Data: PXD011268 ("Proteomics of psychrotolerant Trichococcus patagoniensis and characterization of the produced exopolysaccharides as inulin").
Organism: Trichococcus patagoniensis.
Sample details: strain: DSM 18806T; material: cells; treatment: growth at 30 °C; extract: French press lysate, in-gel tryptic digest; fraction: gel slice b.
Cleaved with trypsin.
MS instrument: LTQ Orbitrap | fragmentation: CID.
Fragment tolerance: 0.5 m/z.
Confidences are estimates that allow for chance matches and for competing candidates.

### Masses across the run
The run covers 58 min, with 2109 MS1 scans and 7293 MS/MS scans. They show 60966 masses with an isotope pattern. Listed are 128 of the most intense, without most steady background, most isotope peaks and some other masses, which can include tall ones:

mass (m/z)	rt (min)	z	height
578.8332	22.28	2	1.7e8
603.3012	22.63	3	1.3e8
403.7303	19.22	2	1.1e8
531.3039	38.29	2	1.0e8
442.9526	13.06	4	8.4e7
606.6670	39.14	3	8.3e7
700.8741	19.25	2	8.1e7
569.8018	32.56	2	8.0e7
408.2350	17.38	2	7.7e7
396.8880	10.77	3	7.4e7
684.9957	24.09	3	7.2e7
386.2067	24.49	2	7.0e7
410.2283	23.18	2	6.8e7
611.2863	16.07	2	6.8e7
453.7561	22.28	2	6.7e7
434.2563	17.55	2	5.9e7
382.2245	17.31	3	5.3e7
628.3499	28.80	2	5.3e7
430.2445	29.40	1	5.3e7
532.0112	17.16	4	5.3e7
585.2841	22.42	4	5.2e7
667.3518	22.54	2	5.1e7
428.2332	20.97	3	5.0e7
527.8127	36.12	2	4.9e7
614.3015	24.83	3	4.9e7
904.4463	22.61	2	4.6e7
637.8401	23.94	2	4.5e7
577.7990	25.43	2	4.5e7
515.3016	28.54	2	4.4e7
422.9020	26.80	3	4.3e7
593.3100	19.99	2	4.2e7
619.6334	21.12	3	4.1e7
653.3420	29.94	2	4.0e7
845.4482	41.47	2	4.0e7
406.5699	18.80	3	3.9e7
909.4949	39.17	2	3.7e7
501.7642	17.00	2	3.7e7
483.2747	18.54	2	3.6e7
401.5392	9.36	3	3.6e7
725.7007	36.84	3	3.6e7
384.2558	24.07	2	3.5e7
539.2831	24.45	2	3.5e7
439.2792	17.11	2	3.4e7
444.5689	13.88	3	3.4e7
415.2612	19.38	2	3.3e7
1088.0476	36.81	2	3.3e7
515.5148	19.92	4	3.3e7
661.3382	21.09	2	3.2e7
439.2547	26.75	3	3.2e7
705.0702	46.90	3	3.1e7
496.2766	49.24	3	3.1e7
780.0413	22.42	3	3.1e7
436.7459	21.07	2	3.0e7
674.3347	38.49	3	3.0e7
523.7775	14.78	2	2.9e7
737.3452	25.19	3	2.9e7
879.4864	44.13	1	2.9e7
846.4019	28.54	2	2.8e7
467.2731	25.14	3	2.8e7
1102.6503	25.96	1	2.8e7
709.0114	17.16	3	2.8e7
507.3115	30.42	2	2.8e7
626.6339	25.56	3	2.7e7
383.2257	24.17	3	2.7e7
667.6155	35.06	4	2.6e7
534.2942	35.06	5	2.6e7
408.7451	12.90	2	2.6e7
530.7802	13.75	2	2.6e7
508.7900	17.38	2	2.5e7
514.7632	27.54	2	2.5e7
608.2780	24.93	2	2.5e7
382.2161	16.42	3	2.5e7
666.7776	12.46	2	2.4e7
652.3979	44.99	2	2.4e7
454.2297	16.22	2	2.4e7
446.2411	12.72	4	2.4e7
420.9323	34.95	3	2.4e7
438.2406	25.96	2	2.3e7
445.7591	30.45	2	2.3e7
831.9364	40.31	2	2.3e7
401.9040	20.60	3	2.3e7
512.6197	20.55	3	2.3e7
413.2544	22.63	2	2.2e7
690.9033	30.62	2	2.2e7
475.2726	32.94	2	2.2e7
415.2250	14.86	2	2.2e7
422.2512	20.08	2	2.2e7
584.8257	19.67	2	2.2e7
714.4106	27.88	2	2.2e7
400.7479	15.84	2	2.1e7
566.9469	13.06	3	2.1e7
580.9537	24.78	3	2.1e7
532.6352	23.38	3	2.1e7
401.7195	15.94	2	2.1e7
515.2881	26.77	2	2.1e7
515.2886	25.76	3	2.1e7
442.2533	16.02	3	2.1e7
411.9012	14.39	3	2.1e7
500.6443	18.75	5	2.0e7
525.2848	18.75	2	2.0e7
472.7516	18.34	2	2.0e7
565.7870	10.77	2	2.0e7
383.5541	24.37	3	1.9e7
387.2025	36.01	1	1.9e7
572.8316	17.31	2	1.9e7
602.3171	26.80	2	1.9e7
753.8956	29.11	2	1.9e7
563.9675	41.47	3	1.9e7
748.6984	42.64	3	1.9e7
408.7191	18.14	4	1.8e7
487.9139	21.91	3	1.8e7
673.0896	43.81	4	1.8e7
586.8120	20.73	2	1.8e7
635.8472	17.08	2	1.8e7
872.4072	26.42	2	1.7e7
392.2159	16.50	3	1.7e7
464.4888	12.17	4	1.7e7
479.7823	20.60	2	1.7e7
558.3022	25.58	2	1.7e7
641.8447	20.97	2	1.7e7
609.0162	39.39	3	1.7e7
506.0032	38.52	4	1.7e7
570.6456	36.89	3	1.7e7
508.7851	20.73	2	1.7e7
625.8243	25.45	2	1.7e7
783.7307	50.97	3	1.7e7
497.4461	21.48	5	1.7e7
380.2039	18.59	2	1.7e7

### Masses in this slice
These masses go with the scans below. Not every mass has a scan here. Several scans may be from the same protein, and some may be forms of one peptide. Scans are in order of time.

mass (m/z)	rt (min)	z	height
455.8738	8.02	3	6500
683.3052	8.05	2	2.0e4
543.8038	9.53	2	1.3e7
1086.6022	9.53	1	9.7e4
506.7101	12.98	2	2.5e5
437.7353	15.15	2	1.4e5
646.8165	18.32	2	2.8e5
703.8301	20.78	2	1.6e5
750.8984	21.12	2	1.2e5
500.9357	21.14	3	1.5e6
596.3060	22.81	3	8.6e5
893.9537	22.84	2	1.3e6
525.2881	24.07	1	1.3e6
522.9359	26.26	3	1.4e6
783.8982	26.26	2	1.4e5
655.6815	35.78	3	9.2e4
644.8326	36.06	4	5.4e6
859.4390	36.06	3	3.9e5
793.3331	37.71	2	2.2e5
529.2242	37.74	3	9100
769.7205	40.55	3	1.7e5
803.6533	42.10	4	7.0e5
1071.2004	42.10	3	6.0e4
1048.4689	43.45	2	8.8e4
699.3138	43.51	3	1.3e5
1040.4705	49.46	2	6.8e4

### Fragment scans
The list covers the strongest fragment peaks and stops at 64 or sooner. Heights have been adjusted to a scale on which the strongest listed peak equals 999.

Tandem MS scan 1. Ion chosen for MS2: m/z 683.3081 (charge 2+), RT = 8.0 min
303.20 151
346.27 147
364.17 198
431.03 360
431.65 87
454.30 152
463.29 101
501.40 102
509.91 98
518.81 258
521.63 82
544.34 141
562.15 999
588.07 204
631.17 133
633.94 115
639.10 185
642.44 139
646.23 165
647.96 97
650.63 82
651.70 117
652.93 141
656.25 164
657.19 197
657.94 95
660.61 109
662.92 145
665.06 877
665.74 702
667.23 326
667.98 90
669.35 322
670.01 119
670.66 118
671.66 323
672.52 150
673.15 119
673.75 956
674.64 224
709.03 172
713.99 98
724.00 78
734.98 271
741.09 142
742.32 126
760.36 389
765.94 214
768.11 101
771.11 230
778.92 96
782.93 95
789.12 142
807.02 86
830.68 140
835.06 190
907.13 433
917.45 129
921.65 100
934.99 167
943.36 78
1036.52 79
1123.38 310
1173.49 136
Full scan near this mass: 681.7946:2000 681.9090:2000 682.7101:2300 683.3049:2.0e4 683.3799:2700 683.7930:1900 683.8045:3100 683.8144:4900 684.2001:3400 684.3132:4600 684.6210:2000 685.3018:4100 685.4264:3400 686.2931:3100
Annotated peaks:
y2	303.20
y3	431.03
y6	673.15
y7	760.36
y8	907.13
y8²⁺	454.30
y9	1036.52
y9²⁺	518.81
y10	1123.38
y10²⁺	562.15
b8	807.02
b5-H2O	588.07
b8-H2O	789.12
What it could be:
1. EISEM(ox)SGGQQQR: 99%

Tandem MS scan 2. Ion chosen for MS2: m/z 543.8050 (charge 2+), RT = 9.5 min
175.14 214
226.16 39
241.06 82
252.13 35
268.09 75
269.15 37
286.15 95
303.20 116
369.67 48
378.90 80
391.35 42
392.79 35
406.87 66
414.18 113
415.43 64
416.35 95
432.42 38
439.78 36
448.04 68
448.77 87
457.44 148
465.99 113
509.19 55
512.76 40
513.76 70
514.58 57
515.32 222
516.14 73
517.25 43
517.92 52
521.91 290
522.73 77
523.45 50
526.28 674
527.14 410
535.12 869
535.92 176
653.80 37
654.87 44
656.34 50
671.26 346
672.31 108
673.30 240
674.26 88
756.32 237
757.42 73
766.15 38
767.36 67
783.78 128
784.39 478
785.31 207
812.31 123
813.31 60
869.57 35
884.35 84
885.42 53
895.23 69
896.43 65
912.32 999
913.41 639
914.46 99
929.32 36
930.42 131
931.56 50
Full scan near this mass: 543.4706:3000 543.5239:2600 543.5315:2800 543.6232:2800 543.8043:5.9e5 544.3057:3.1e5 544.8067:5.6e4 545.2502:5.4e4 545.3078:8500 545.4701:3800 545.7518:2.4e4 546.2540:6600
Annotated peaks:
y1	175.14
y2	303.20
y3	416.35
y5	673.30
y7	930.42
y7²⁺	465.99
b4	414.18
b6	671.26
b7	784.39
b8	912.32
y2-NH3	286.15
y5-NH3	656.34
y6-NH3	812.31
b3-NH3	241.06
b7-NH3	767.36
y8²⁺ or a5	515.32
prec-H2O²⁺	535.12
b6 M+1	672.31
y5 M+1	674.26
b7 M+1	785.31
y6-NH3 M+1	813.31
b8 M+1	913.41
y7 M+1	931.56
What it could be:
1. GVTREQIQR: 95%

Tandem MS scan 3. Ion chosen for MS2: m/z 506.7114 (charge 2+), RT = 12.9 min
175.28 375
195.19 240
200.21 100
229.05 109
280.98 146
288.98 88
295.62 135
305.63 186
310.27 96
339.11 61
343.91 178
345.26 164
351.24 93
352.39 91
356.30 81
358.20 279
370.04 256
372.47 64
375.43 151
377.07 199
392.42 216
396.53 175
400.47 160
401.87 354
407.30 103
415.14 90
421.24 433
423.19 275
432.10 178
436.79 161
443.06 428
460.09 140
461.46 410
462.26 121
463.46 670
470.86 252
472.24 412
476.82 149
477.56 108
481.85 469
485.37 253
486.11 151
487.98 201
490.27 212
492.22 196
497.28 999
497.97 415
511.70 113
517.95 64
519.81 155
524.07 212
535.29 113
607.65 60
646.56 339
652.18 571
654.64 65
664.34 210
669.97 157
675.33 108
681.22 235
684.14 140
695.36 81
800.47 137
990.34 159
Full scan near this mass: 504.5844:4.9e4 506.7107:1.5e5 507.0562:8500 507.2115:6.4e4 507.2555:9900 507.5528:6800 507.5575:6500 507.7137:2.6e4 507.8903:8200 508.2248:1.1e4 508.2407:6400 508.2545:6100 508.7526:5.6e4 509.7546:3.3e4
Annotated peaks: no assignments
What it could be: unassigned

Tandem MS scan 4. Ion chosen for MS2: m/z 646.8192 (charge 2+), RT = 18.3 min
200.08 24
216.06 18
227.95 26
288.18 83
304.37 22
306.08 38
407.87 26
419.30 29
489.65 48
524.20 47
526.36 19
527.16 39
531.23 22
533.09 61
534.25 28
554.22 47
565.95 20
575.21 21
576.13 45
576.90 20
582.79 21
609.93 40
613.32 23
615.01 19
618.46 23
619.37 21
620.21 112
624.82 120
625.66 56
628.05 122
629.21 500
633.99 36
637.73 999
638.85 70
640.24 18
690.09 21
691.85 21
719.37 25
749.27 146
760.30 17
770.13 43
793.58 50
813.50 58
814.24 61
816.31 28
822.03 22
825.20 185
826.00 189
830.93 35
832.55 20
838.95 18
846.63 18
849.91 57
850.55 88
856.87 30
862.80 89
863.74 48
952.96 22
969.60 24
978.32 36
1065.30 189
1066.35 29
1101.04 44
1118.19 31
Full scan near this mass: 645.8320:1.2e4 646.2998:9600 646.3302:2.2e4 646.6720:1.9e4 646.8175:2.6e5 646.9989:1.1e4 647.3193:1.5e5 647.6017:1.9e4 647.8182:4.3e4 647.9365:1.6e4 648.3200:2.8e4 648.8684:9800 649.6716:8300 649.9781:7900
Annotated peaks:
y2	306.08
y3	419.30
y6	749.27
y7	850.55
y8	978.32
y9	1065.30
y10²⁺	582.79
b2	227.95
y2-H2O	288.18
b5-NH3	527.16
b6-NH3	628.05
a2	200.08
prec-H2O²⁺	637.73
y9 M+1	1066.35
What it could be:
1. QVSQTTNDLMR: 99%

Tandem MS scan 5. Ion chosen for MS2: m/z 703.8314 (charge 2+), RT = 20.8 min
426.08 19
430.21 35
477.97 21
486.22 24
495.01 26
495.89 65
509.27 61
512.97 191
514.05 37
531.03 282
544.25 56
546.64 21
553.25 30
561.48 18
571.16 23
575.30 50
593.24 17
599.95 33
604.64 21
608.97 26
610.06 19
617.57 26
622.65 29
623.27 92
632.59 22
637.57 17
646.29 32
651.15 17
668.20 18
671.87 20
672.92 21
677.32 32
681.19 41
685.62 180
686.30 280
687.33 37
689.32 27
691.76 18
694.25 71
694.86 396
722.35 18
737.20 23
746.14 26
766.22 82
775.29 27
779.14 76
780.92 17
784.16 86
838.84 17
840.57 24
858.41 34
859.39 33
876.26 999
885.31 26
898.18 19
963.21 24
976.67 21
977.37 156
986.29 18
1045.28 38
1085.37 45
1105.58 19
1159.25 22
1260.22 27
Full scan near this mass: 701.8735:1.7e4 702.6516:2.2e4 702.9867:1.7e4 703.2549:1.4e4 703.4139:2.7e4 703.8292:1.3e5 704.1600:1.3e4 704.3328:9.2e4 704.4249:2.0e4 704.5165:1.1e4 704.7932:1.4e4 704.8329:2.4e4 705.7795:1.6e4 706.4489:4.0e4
Annotated peaks:
y4	509.27
y5	623.27
y7	779.14
y8	876.26
y9	977.37
y10²⁺	553.25
y12²⁺	646.29
b5	531.03
b8	784.16
b10	1045.28
b11	1159.25
y8-H2O	858.41
b5-H2O	512.97
b8-H2O	766.22
prec-H2O²⁺	694.86
What it could be:
1. DGEQTPGVNFNTK: 99%

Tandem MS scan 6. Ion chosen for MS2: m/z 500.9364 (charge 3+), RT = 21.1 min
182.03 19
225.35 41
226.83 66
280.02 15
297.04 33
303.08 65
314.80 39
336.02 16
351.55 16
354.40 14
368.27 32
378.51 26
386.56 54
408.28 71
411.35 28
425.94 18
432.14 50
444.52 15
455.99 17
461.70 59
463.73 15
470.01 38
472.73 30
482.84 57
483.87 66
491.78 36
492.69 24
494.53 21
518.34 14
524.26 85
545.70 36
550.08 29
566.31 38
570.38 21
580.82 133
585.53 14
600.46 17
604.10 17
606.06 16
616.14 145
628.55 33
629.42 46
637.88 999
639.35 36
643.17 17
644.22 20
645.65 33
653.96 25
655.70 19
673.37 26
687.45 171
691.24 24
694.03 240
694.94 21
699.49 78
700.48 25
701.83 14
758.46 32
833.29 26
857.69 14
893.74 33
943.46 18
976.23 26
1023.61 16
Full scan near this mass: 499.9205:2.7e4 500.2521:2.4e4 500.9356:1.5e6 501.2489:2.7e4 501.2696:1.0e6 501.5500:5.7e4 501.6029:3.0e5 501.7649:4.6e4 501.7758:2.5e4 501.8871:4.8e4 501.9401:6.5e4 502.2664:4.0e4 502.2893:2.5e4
Annotated peaks:
y8²⁺	524.26
y9²⁺	580.82
y10²⁺	637.88
y11²⁺	694.03
b11²⁺	673.37
What it could be:
1. LLNIHQQEQQLH: 99%

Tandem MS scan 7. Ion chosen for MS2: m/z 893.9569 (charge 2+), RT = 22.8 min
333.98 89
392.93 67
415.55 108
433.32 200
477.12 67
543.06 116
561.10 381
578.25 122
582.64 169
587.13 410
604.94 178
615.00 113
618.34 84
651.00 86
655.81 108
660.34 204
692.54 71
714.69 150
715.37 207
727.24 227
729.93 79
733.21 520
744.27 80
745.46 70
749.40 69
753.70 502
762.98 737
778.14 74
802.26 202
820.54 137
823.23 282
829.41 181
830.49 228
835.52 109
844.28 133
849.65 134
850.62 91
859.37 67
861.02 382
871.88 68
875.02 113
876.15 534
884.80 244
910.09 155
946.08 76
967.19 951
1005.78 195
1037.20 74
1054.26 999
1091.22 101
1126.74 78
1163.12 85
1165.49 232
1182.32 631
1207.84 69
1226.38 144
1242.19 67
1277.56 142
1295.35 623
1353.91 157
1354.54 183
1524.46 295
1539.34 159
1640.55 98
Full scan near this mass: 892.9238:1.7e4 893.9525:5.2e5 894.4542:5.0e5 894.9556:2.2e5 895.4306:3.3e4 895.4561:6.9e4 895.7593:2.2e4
Annotated peaks:
y5	561.10
y6	660.34
y7	823.23
y8	910.09
y9	967.19
y10	1054.26
y11	1182.32
y12	1295.35
y14²⁺	727.24
y15	1524.46
y15²⁺	762.98
y16²⁺	844.28
b3	333.98
b6	604.94
b7	733.21
b12	1226.38
b13	1354.54
b15	1539.34
b16	1640.55
y5-H2O	543.06
y10-NH3	1037.20
y15-H2O²⁺	753.70
b6-H2O	587.13
b8-H2O	802.26
b9-H2O	859.37
b10-H2O	946.08
prec-H2O²⁺	884.80
What it could be:
1. VYAGTLQSGSYVQNATK: 99%

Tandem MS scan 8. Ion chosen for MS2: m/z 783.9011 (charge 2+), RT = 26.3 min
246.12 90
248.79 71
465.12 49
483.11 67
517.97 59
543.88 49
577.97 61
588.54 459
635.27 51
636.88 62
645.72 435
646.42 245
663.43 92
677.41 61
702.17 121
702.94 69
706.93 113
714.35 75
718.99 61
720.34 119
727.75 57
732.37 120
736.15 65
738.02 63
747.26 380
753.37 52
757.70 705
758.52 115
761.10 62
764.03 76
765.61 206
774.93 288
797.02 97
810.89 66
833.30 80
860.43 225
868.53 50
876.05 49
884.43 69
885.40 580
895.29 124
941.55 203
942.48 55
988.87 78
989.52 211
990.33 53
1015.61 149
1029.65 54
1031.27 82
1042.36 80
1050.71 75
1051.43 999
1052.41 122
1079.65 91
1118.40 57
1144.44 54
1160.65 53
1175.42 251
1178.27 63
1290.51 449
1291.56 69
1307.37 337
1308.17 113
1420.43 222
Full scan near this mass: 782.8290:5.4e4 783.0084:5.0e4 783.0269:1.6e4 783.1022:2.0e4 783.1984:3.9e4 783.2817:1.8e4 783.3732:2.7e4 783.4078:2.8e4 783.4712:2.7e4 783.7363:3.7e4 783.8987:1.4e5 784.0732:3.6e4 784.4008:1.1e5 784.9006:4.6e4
Annotated peaks:
y4	517.97
y5	646.42
y6	747.26
y7	860.43
y8	989.52
y9	1118.40
y10	1175.42
y10²⁺	588.54
y11	1290.51
y11²⁺	645.72
b5	577.97
b6	706.93
b10	1178.27
b11	1307.37
b12	1420.43
b9-H2O	1031.27
prec-H2O²⁺	774.93
y8 M+1	990.33
y11 M+1	1291.56
b11 M+1	1308.17
What it could be:
1. YLDGEEITKEELK: 99%

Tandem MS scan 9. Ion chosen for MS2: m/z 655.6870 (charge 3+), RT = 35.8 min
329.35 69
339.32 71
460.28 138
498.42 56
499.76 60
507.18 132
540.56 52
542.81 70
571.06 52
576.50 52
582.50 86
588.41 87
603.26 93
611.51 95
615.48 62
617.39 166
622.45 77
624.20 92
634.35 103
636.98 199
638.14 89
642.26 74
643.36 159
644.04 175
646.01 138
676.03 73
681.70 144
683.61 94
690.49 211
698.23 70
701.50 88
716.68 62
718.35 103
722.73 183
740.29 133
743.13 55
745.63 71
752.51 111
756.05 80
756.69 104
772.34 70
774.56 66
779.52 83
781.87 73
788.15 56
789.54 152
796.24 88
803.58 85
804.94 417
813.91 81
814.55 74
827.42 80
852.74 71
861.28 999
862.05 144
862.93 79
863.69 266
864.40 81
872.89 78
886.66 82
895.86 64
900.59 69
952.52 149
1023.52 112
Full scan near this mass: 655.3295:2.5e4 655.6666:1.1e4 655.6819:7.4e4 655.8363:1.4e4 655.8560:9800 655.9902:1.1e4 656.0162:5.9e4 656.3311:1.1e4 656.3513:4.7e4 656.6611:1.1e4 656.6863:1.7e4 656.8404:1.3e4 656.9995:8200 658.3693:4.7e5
Annotated peaks:
y6	718.35
y8	952.52
y9	1023.52
y10²⁺	576.50
y12²⁺	676.03
y13²⁺	740.29
y14²⁺	804.94
y15²⁺	861.28
b9²⁺	507.18
b11²⁺	624.20
b16²⁺	895.86
What it could be:
1. DKLEEQAKAYADTIITR: 99%

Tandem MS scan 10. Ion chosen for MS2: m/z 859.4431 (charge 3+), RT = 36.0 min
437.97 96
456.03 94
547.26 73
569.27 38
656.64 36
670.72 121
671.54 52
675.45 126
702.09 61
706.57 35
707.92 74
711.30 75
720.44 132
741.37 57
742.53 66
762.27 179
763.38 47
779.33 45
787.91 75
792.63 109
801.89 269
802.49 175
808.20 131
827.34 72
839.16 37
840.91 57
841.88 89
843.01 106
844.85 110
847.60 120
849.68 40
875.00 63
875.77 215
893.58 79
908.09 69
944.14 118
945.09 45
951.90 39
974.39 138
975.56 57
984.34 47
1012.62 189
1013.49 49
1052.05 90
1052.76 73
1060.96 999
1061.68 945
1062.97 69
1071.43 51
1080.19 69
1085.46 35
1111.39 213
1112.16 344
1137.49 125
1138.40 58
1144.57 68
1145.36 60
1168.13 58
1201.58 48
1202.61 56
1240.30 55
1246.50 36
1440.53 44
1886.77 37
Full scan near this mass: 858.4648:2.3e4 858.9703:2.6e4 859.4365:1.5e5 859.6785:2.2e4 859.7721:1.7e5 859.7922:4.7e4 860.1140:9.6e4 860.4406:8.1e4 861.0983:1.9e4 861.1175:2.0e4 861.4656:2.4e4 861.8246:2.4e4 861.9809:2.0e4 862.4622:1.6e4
Annotated peaks:
y5	547.26
y7	762.27
y9	974.39
y10	1137.49
y10²⁺	569.27
y15²⁺	843.01
y16²⁺	893.58
y17	1886.77
y17²⁺	944.14
y18²⁺	1012.62
y19²⁺	1060.96
y20²⁺	1111.39
y21²⁺	1168.13
y22³⁺	808.20
y23²⁺	1240.30
b13²⁺	670.72
b15²⁺	801.89
b17²⁺	908.09
b20²⁺	1080.19
b21²⁺	1144.57
b23²⁺	1201.58
y19-H2O²⁺	1052.05
y22-H2O²⁺	1202.61
b14-H2O²⁺	711.30
b5 or y12³⁺	456.03
y6 or y18³⁺	675.45
b14²⁺ or b20³⁺	720.44
y7 M+1	763.38
y9 M+1	975.56
y10 M+1	1138.40
What it could be:
1. PGSITPHTTFTAEVYVLSKEEGGR: 99%

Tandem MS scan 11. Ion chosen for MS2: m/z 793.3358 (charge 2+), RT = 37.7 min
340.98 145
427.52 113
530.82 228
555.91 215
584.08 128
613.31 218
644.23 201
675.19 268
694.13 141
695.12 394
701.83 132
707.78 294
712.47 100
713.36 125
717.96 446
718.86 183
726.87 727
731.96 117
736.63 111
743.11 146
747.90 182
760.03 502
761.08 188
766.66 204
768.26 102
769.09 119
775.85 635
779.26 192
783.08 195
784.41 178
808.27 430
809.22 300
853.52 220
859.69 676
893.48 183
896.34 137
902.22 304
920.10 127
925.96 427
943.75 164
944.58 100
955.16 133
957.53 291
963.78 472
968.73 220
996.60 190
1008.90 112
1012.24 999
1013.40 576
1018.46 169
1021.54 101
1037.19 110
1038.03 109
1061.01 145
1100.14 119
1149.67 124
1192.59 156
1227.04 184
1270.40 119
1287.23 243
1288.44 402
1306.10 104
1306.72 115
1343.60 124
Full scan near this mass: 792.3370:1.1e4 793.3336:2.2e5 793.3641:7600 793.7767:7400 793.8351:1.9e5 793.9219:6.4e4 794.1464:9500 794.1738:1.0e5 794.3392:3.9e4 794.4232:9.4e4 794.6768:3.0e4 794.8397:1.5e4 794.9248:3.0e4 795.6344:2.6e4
Annotated peaks:
y5	694.13
y6	808.27
y7	955.16
y8	1012.24
b12²⁺	726.87
b3-H2O	340.98
b5-H2O	555.91
b7-H2O	760.03
b9-H2O	1037.19
prec-H2O²⁺	784.41
y8 M+1	1013.40
What it could be:
1. ENDSQGFNYHIFD: 99%

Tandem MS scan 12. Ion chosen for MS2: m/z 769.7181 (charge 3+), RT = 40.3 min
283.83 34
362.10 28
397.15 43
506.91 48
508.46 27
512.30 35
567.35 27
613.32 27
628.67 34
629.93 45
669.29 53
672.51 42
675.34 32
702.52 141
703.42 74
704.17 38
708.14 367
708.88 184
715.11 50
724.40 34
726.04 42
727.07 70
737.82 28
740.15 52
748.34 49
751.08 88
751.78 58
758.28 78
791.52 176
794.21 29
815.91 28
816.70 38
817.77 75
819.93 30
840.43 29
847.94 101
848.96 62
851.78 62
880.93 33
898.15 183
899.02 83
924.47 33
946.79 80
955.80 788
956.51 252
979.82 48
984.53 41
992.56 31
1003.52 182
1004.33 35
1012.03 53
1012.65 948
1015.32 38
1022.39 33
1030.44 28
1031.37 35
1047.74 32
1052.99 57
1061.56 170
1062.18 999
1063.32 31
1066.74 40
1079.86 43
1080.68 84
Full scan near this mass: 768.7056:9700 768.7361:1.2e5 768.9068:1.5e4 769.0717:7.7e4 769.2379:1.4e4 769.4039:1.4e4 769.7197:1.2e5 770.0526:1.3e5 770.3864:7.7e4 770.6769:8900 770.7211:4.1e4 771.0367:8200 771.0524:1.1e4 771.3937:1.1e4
Annotated peaks:
y13²⁺	791.52
y14²⁺	847.94
y15²⁺	898.15
y16²⁺	955.80
y17²⁺	1012.65
y18²⁺	1062.18
b4	397.15
b5	512.30
b6	613.32
y17-H2O²⁺	1003.52
y18-H2O³⁺	702.52
What it could be:
1. AIVIDTLEQEETEIDKM(ox)ASR: 90%

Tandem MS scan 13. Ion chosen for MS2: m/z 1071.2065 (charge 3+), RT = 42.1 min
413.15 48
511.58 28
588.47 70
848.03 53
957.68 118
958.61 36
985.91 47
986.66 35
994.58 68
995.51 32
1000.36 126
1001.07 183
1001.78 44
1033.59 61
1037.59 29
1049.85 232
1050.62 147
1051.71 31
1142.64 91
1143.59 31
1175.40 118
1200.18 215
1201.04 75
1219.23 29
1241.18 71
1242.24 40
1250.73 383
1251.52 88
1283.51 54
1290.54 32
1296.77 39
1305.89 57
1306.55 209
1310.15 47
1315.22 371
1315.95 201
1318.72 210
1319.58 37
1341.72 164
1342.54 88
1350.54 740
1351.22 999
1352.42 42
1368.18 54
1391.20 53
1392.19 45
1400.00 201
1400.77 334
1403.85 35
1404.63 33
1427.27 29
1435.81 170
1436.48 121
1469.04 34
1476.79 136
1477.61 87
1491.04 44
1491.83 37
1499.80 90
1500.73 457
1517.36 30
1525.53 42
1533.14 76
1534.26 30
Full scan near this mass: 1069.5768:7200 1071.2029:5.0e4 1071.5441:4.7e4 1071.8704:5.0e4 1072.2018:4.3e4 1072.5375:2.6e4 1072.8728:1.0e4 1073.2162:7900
Relative to scan 8, this peptide measures about 1644.81 Da heavier. Shared peaks include that scan's y10, y10²⁺ and y11.
Annotated peaks:
y10	1175.40
y10²⁺	588.47
y11	1290.54
y14²⁺	848.03
y16²⁺	985.91
y19²⁺	1142.64
y20²⁺	1200.18
y21²⁺	1250.73
y22²⁺	1315.22
y23²⁺	1350.54
y24²⁺	1400.00
y25²⁺	1435.81
y25³⁺	957.68
b4	413.15
b23²⁺	1283.51
b26²⁺	1476.79
y23-H2O²⁺	1341.72
y22-H2O²⁺ or y22-NH3²⁺	1306.55
b14-H2O or y26²⁺	1499.80
What it could be:
1. LVEAVAETDEALM(ox)EKYLDGEEITKEELK: 99%

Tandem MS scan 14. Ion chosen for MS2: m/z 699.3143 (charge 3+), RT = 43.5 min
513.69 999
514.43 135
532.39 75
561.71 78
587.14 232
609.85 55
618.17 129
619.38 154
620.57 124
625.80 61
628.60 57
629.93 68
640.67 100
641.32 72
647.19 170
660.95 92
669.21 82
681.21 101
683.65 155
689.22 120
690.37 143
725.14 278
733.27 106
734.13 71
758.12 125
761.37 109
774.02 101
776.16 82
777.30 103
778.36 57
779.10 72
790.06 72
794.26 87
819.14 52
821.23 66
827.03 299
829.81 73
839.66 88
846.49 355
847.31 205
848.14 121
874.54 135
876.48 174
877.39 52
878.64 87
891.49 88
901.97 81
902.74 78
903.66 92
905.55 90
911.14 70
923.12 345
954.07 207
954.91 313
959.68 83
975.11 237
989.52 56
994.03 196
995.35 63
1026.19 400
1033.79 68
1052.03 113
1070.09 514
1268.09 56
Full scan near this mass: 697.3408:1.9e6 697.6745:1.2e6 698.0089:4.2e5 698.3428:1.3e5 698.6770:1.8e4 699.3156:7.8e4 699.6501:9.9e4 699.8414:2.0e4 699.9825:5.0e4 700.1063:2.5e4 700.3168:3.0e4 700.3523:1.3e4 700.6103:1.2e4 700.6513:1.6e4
Annotated peaks:
y6	669.21
y9	1026.19
y9²⁺	513.69
y10²⁺	587.14
y11²⁺	660.95
y12²⁺	725.14
b6	647.19
b7	776.16
b8	923.12
b9	1070.09
b13²⁺	794.26
b16²⁺	901.97
b17²⁺	975.11
y8-H2O	911.14
b7-H2O	758.12
What it could be:
1. TATC(cam)NVEFFPM(ox)LC(cam)GSAFK: 90%

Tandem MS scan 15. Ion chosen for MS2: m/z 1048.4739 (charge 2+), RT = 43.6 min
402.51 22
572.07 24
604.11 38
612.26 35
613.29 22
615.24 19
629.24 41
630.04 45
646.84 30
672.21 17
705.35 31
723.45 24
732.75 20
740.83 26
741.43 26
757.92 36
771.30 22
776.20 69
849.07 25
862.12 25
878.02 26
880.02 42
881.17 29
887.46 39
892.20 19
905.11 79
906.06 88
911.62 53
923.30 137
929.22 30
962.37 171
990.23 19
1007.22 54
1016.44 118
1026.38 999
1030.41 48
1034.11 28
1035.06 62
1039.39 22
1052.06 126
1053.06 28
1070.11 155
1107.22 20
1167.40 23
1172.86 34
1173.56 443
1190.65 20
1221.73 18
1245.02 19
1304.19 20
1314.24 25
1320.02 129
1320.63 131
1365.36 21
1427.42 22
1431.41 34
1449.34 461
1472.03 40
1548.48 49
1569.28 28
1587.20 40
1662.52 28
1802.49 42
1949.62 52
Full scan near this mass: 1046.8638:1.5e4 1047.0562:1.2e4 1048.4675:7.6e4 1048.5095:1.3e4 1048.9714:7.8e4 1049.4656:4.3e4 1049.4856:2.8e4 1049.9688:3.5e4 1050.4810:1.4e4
The same neutral mass as scan 14, in a different charge state and at about the same time. Recurring here: scan 14's b7, b8, b9 and y9.
Annotated peaks:
y8	929.22
y9	1026.38
y10	1173.56
y11	1320.63
y12	1449.34
y13	1548.48
y14	1662.52
y16²⁺	962.37
b7	776.20
b8	923.30
b9	1070.11
b10	1167.40
b11	1314.24
b12	1427.42
b16	1802.49
b17	1949.62
y12-H2O	1431.41
b6-H2O	629.24
b6-NH3	630.04
b8-H2O	905.11
b8-NH3	906.06
b9-H2O	1052.06
prec-H2O²⁺	1039.39
b9-H2O M+1	1053.06
What it could be:
1. TATC(cam)NVEFFPM(ox)LC(cam)GSAFK: 99%

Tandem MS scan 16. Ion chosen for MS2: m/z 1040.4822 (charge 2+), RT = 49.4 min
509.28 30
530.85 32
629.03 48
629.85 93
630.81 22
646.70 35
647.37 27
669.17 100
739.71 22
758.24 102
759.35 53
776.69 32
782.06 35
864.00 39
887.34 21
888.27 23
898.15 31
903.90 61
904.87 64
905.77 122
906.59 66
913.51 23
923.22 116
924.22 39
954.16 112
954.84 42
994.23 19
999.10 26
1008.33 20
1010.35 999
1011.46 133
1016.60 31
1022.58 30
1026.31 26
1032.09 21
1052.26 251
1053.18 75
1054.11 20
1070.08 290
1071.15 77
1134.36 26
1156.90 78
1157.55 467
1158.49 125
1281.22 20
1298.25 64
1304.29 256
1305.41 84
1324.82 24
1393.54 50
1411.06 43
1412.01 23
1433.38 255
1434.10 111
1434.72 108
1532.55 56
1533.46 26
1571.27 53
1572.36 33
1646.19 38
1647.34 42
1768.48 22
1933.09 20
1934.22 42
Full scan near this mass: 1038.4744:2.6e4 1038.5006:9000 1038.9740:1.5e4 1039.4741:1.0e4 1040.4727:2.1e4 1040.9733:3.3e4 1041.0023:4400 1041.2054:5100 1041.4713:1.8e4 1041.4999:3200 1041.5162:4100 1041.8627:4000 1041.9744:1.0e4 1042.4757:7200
Compared with scan 14, the neutral mass is about 15.97 Da lighter. Recurring here: scan 14's b8, b9 and y6. Moved by the same mass: scan 14's y9 to 1010.35.
Annotated peaks:
y5	509.28
y6	669.17
y7	782.06
y8	913.51
y9	1010.35
y10	1157.55
y11	1304.29
y12	1433.38
y13	1532.55
y15²⁺	903.90
y16²⁺	954.16
b8	923.22
b9	1070.08
b11	1298.25
b5-NH3	530.85
b6-H2O	629.03
b6-NH3	629.85
b7-H2O	758.24
b9-H2O	1052.26
b11-NH3	1281.22
b12-H2O	1393.54
b16-H2O	1768.48
b6-NH3 M+1	630.81
b7-H2O M+1	759.35
b8 M+1	924.22
y9 M+1	1011.46
b9 M+1	1071.15
y10 M+1	1158.49
y11 M+1	1305.41
y13 M+1	1533.46
What it could be:
1. TATC(cam)NVEFFPMLC(cam)GSAFK: 99%

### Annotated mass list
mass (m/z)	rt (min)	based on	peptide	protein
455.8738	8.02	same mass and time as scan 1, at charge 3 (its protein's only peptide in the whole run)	EISEM(ox)SGGQQQR	potA (rests on one peptide)
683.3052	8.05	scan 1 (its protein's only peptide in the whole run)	EISEM(ox)SGGQQQR	potA (rests on one peptide)
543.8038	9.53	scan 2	GVTREQIQR	tuf
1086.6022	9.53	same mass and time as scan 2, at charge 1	GVTREQIQR	tuf
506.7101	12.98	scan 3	no label	-
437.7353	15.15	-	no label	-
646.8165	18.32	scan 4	QVSQTTNDLMR	Uncharacterized protein YaaN involved in tellurite resistance (A0A2T5IR40)
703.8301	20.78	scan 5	DGEQTPGVNFNTK	leuA
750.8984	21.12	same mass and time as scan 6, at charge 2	LLNIHQQEQQLH	Uncharacterized protein YaaN involved in tellurite resistance (A0A2T5IR40)
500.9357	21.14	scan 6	LLNIHQQEQQLH	Uncharacterized protein YaaN involved in tellurite resistance (A0A2T5IR40)
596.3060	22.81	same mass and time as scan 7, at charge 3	VYAGTLQSGSYVQNATK	fusA
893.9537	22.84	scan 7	VYAGTLQSGSYVQNATK	fusA
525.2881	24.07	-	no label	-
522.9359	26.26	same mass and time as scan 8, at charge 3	YLDGEEITKEELK	fusA
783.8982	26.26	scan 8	YLDGEEITKEELK	fusA
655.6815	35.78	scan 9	DKLEEQAKAYADTIITR	Protein involved in sex pheromone biosynthesis (A0A2T5IMB6)
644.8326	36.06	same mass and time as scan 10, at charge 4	PGSITPHTTFTAEVYVLSKEEGGR	tuf
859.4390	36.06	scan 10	PGSITPHTTFTAEVYVLSKEEGGR	tuf
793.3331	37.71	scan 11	ENDSQGFNYHIFD	Protein involved in sex pheromone biosynthesis (A0A2T5IMB6)
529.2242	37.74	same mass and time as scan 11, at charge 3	ENDSQGFNYHIFD	Protein involved in sex pheromone biosynthesis (A0A2T5IMB6)
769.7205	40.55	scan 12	AIVIDTLEQEETEIDKM(ox)ASR	DNA-binding transcriptional regulator LsrR (DeoR family) (A0A2T5IJE7)
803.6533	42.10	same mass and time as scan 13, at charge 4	LVEAVAETDEALM(ox)EKYLDGEEITKEELK	fusA
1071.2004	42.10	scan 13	LVEAVAETDEALM(ox)EKYLDGEEITKEELK	fusA
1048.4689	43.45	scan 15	TATC(cam)NVEFFPM(ox)LC(cam)GSAFK	fusA
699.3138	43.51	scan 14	TATC(cam)NVEFFPM(ox)LC(cam)GSAFK	fusA
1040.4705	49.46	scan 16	TATC(cam)NVEFFPMLC(cam)GSAFK	fusA

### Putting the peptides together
- Scans 2 and 10: 2 peptides of Elongation factor Tu (tuf, A0A2T5IP87). These scans cover residues 282-290 and 297-320 of its 395 residues.
- Scans 4 and 6: 2 peptides of Uncharacterized protein YaaN involved in tellurite resistance (C8U37_101131, A0A2T5IR40). These scans cover residues 316-326 and 396-407 of its 407 residues.
- Scans 7, 8, 13, 14, 15 and 16: 4 peptides of Elongation factor G (fusA, A0A2T5IP98). These scans cover residues 215-242, 247-264 and 330-346 of its 696 residues.
- Scans 9 and 11: 2 peptides of Protein involved in sex pheromone biosynthesis (C8U37_10696, A0A2T5IMB6). These scans cover residues 181-197 and 349-361 of its 361 residues.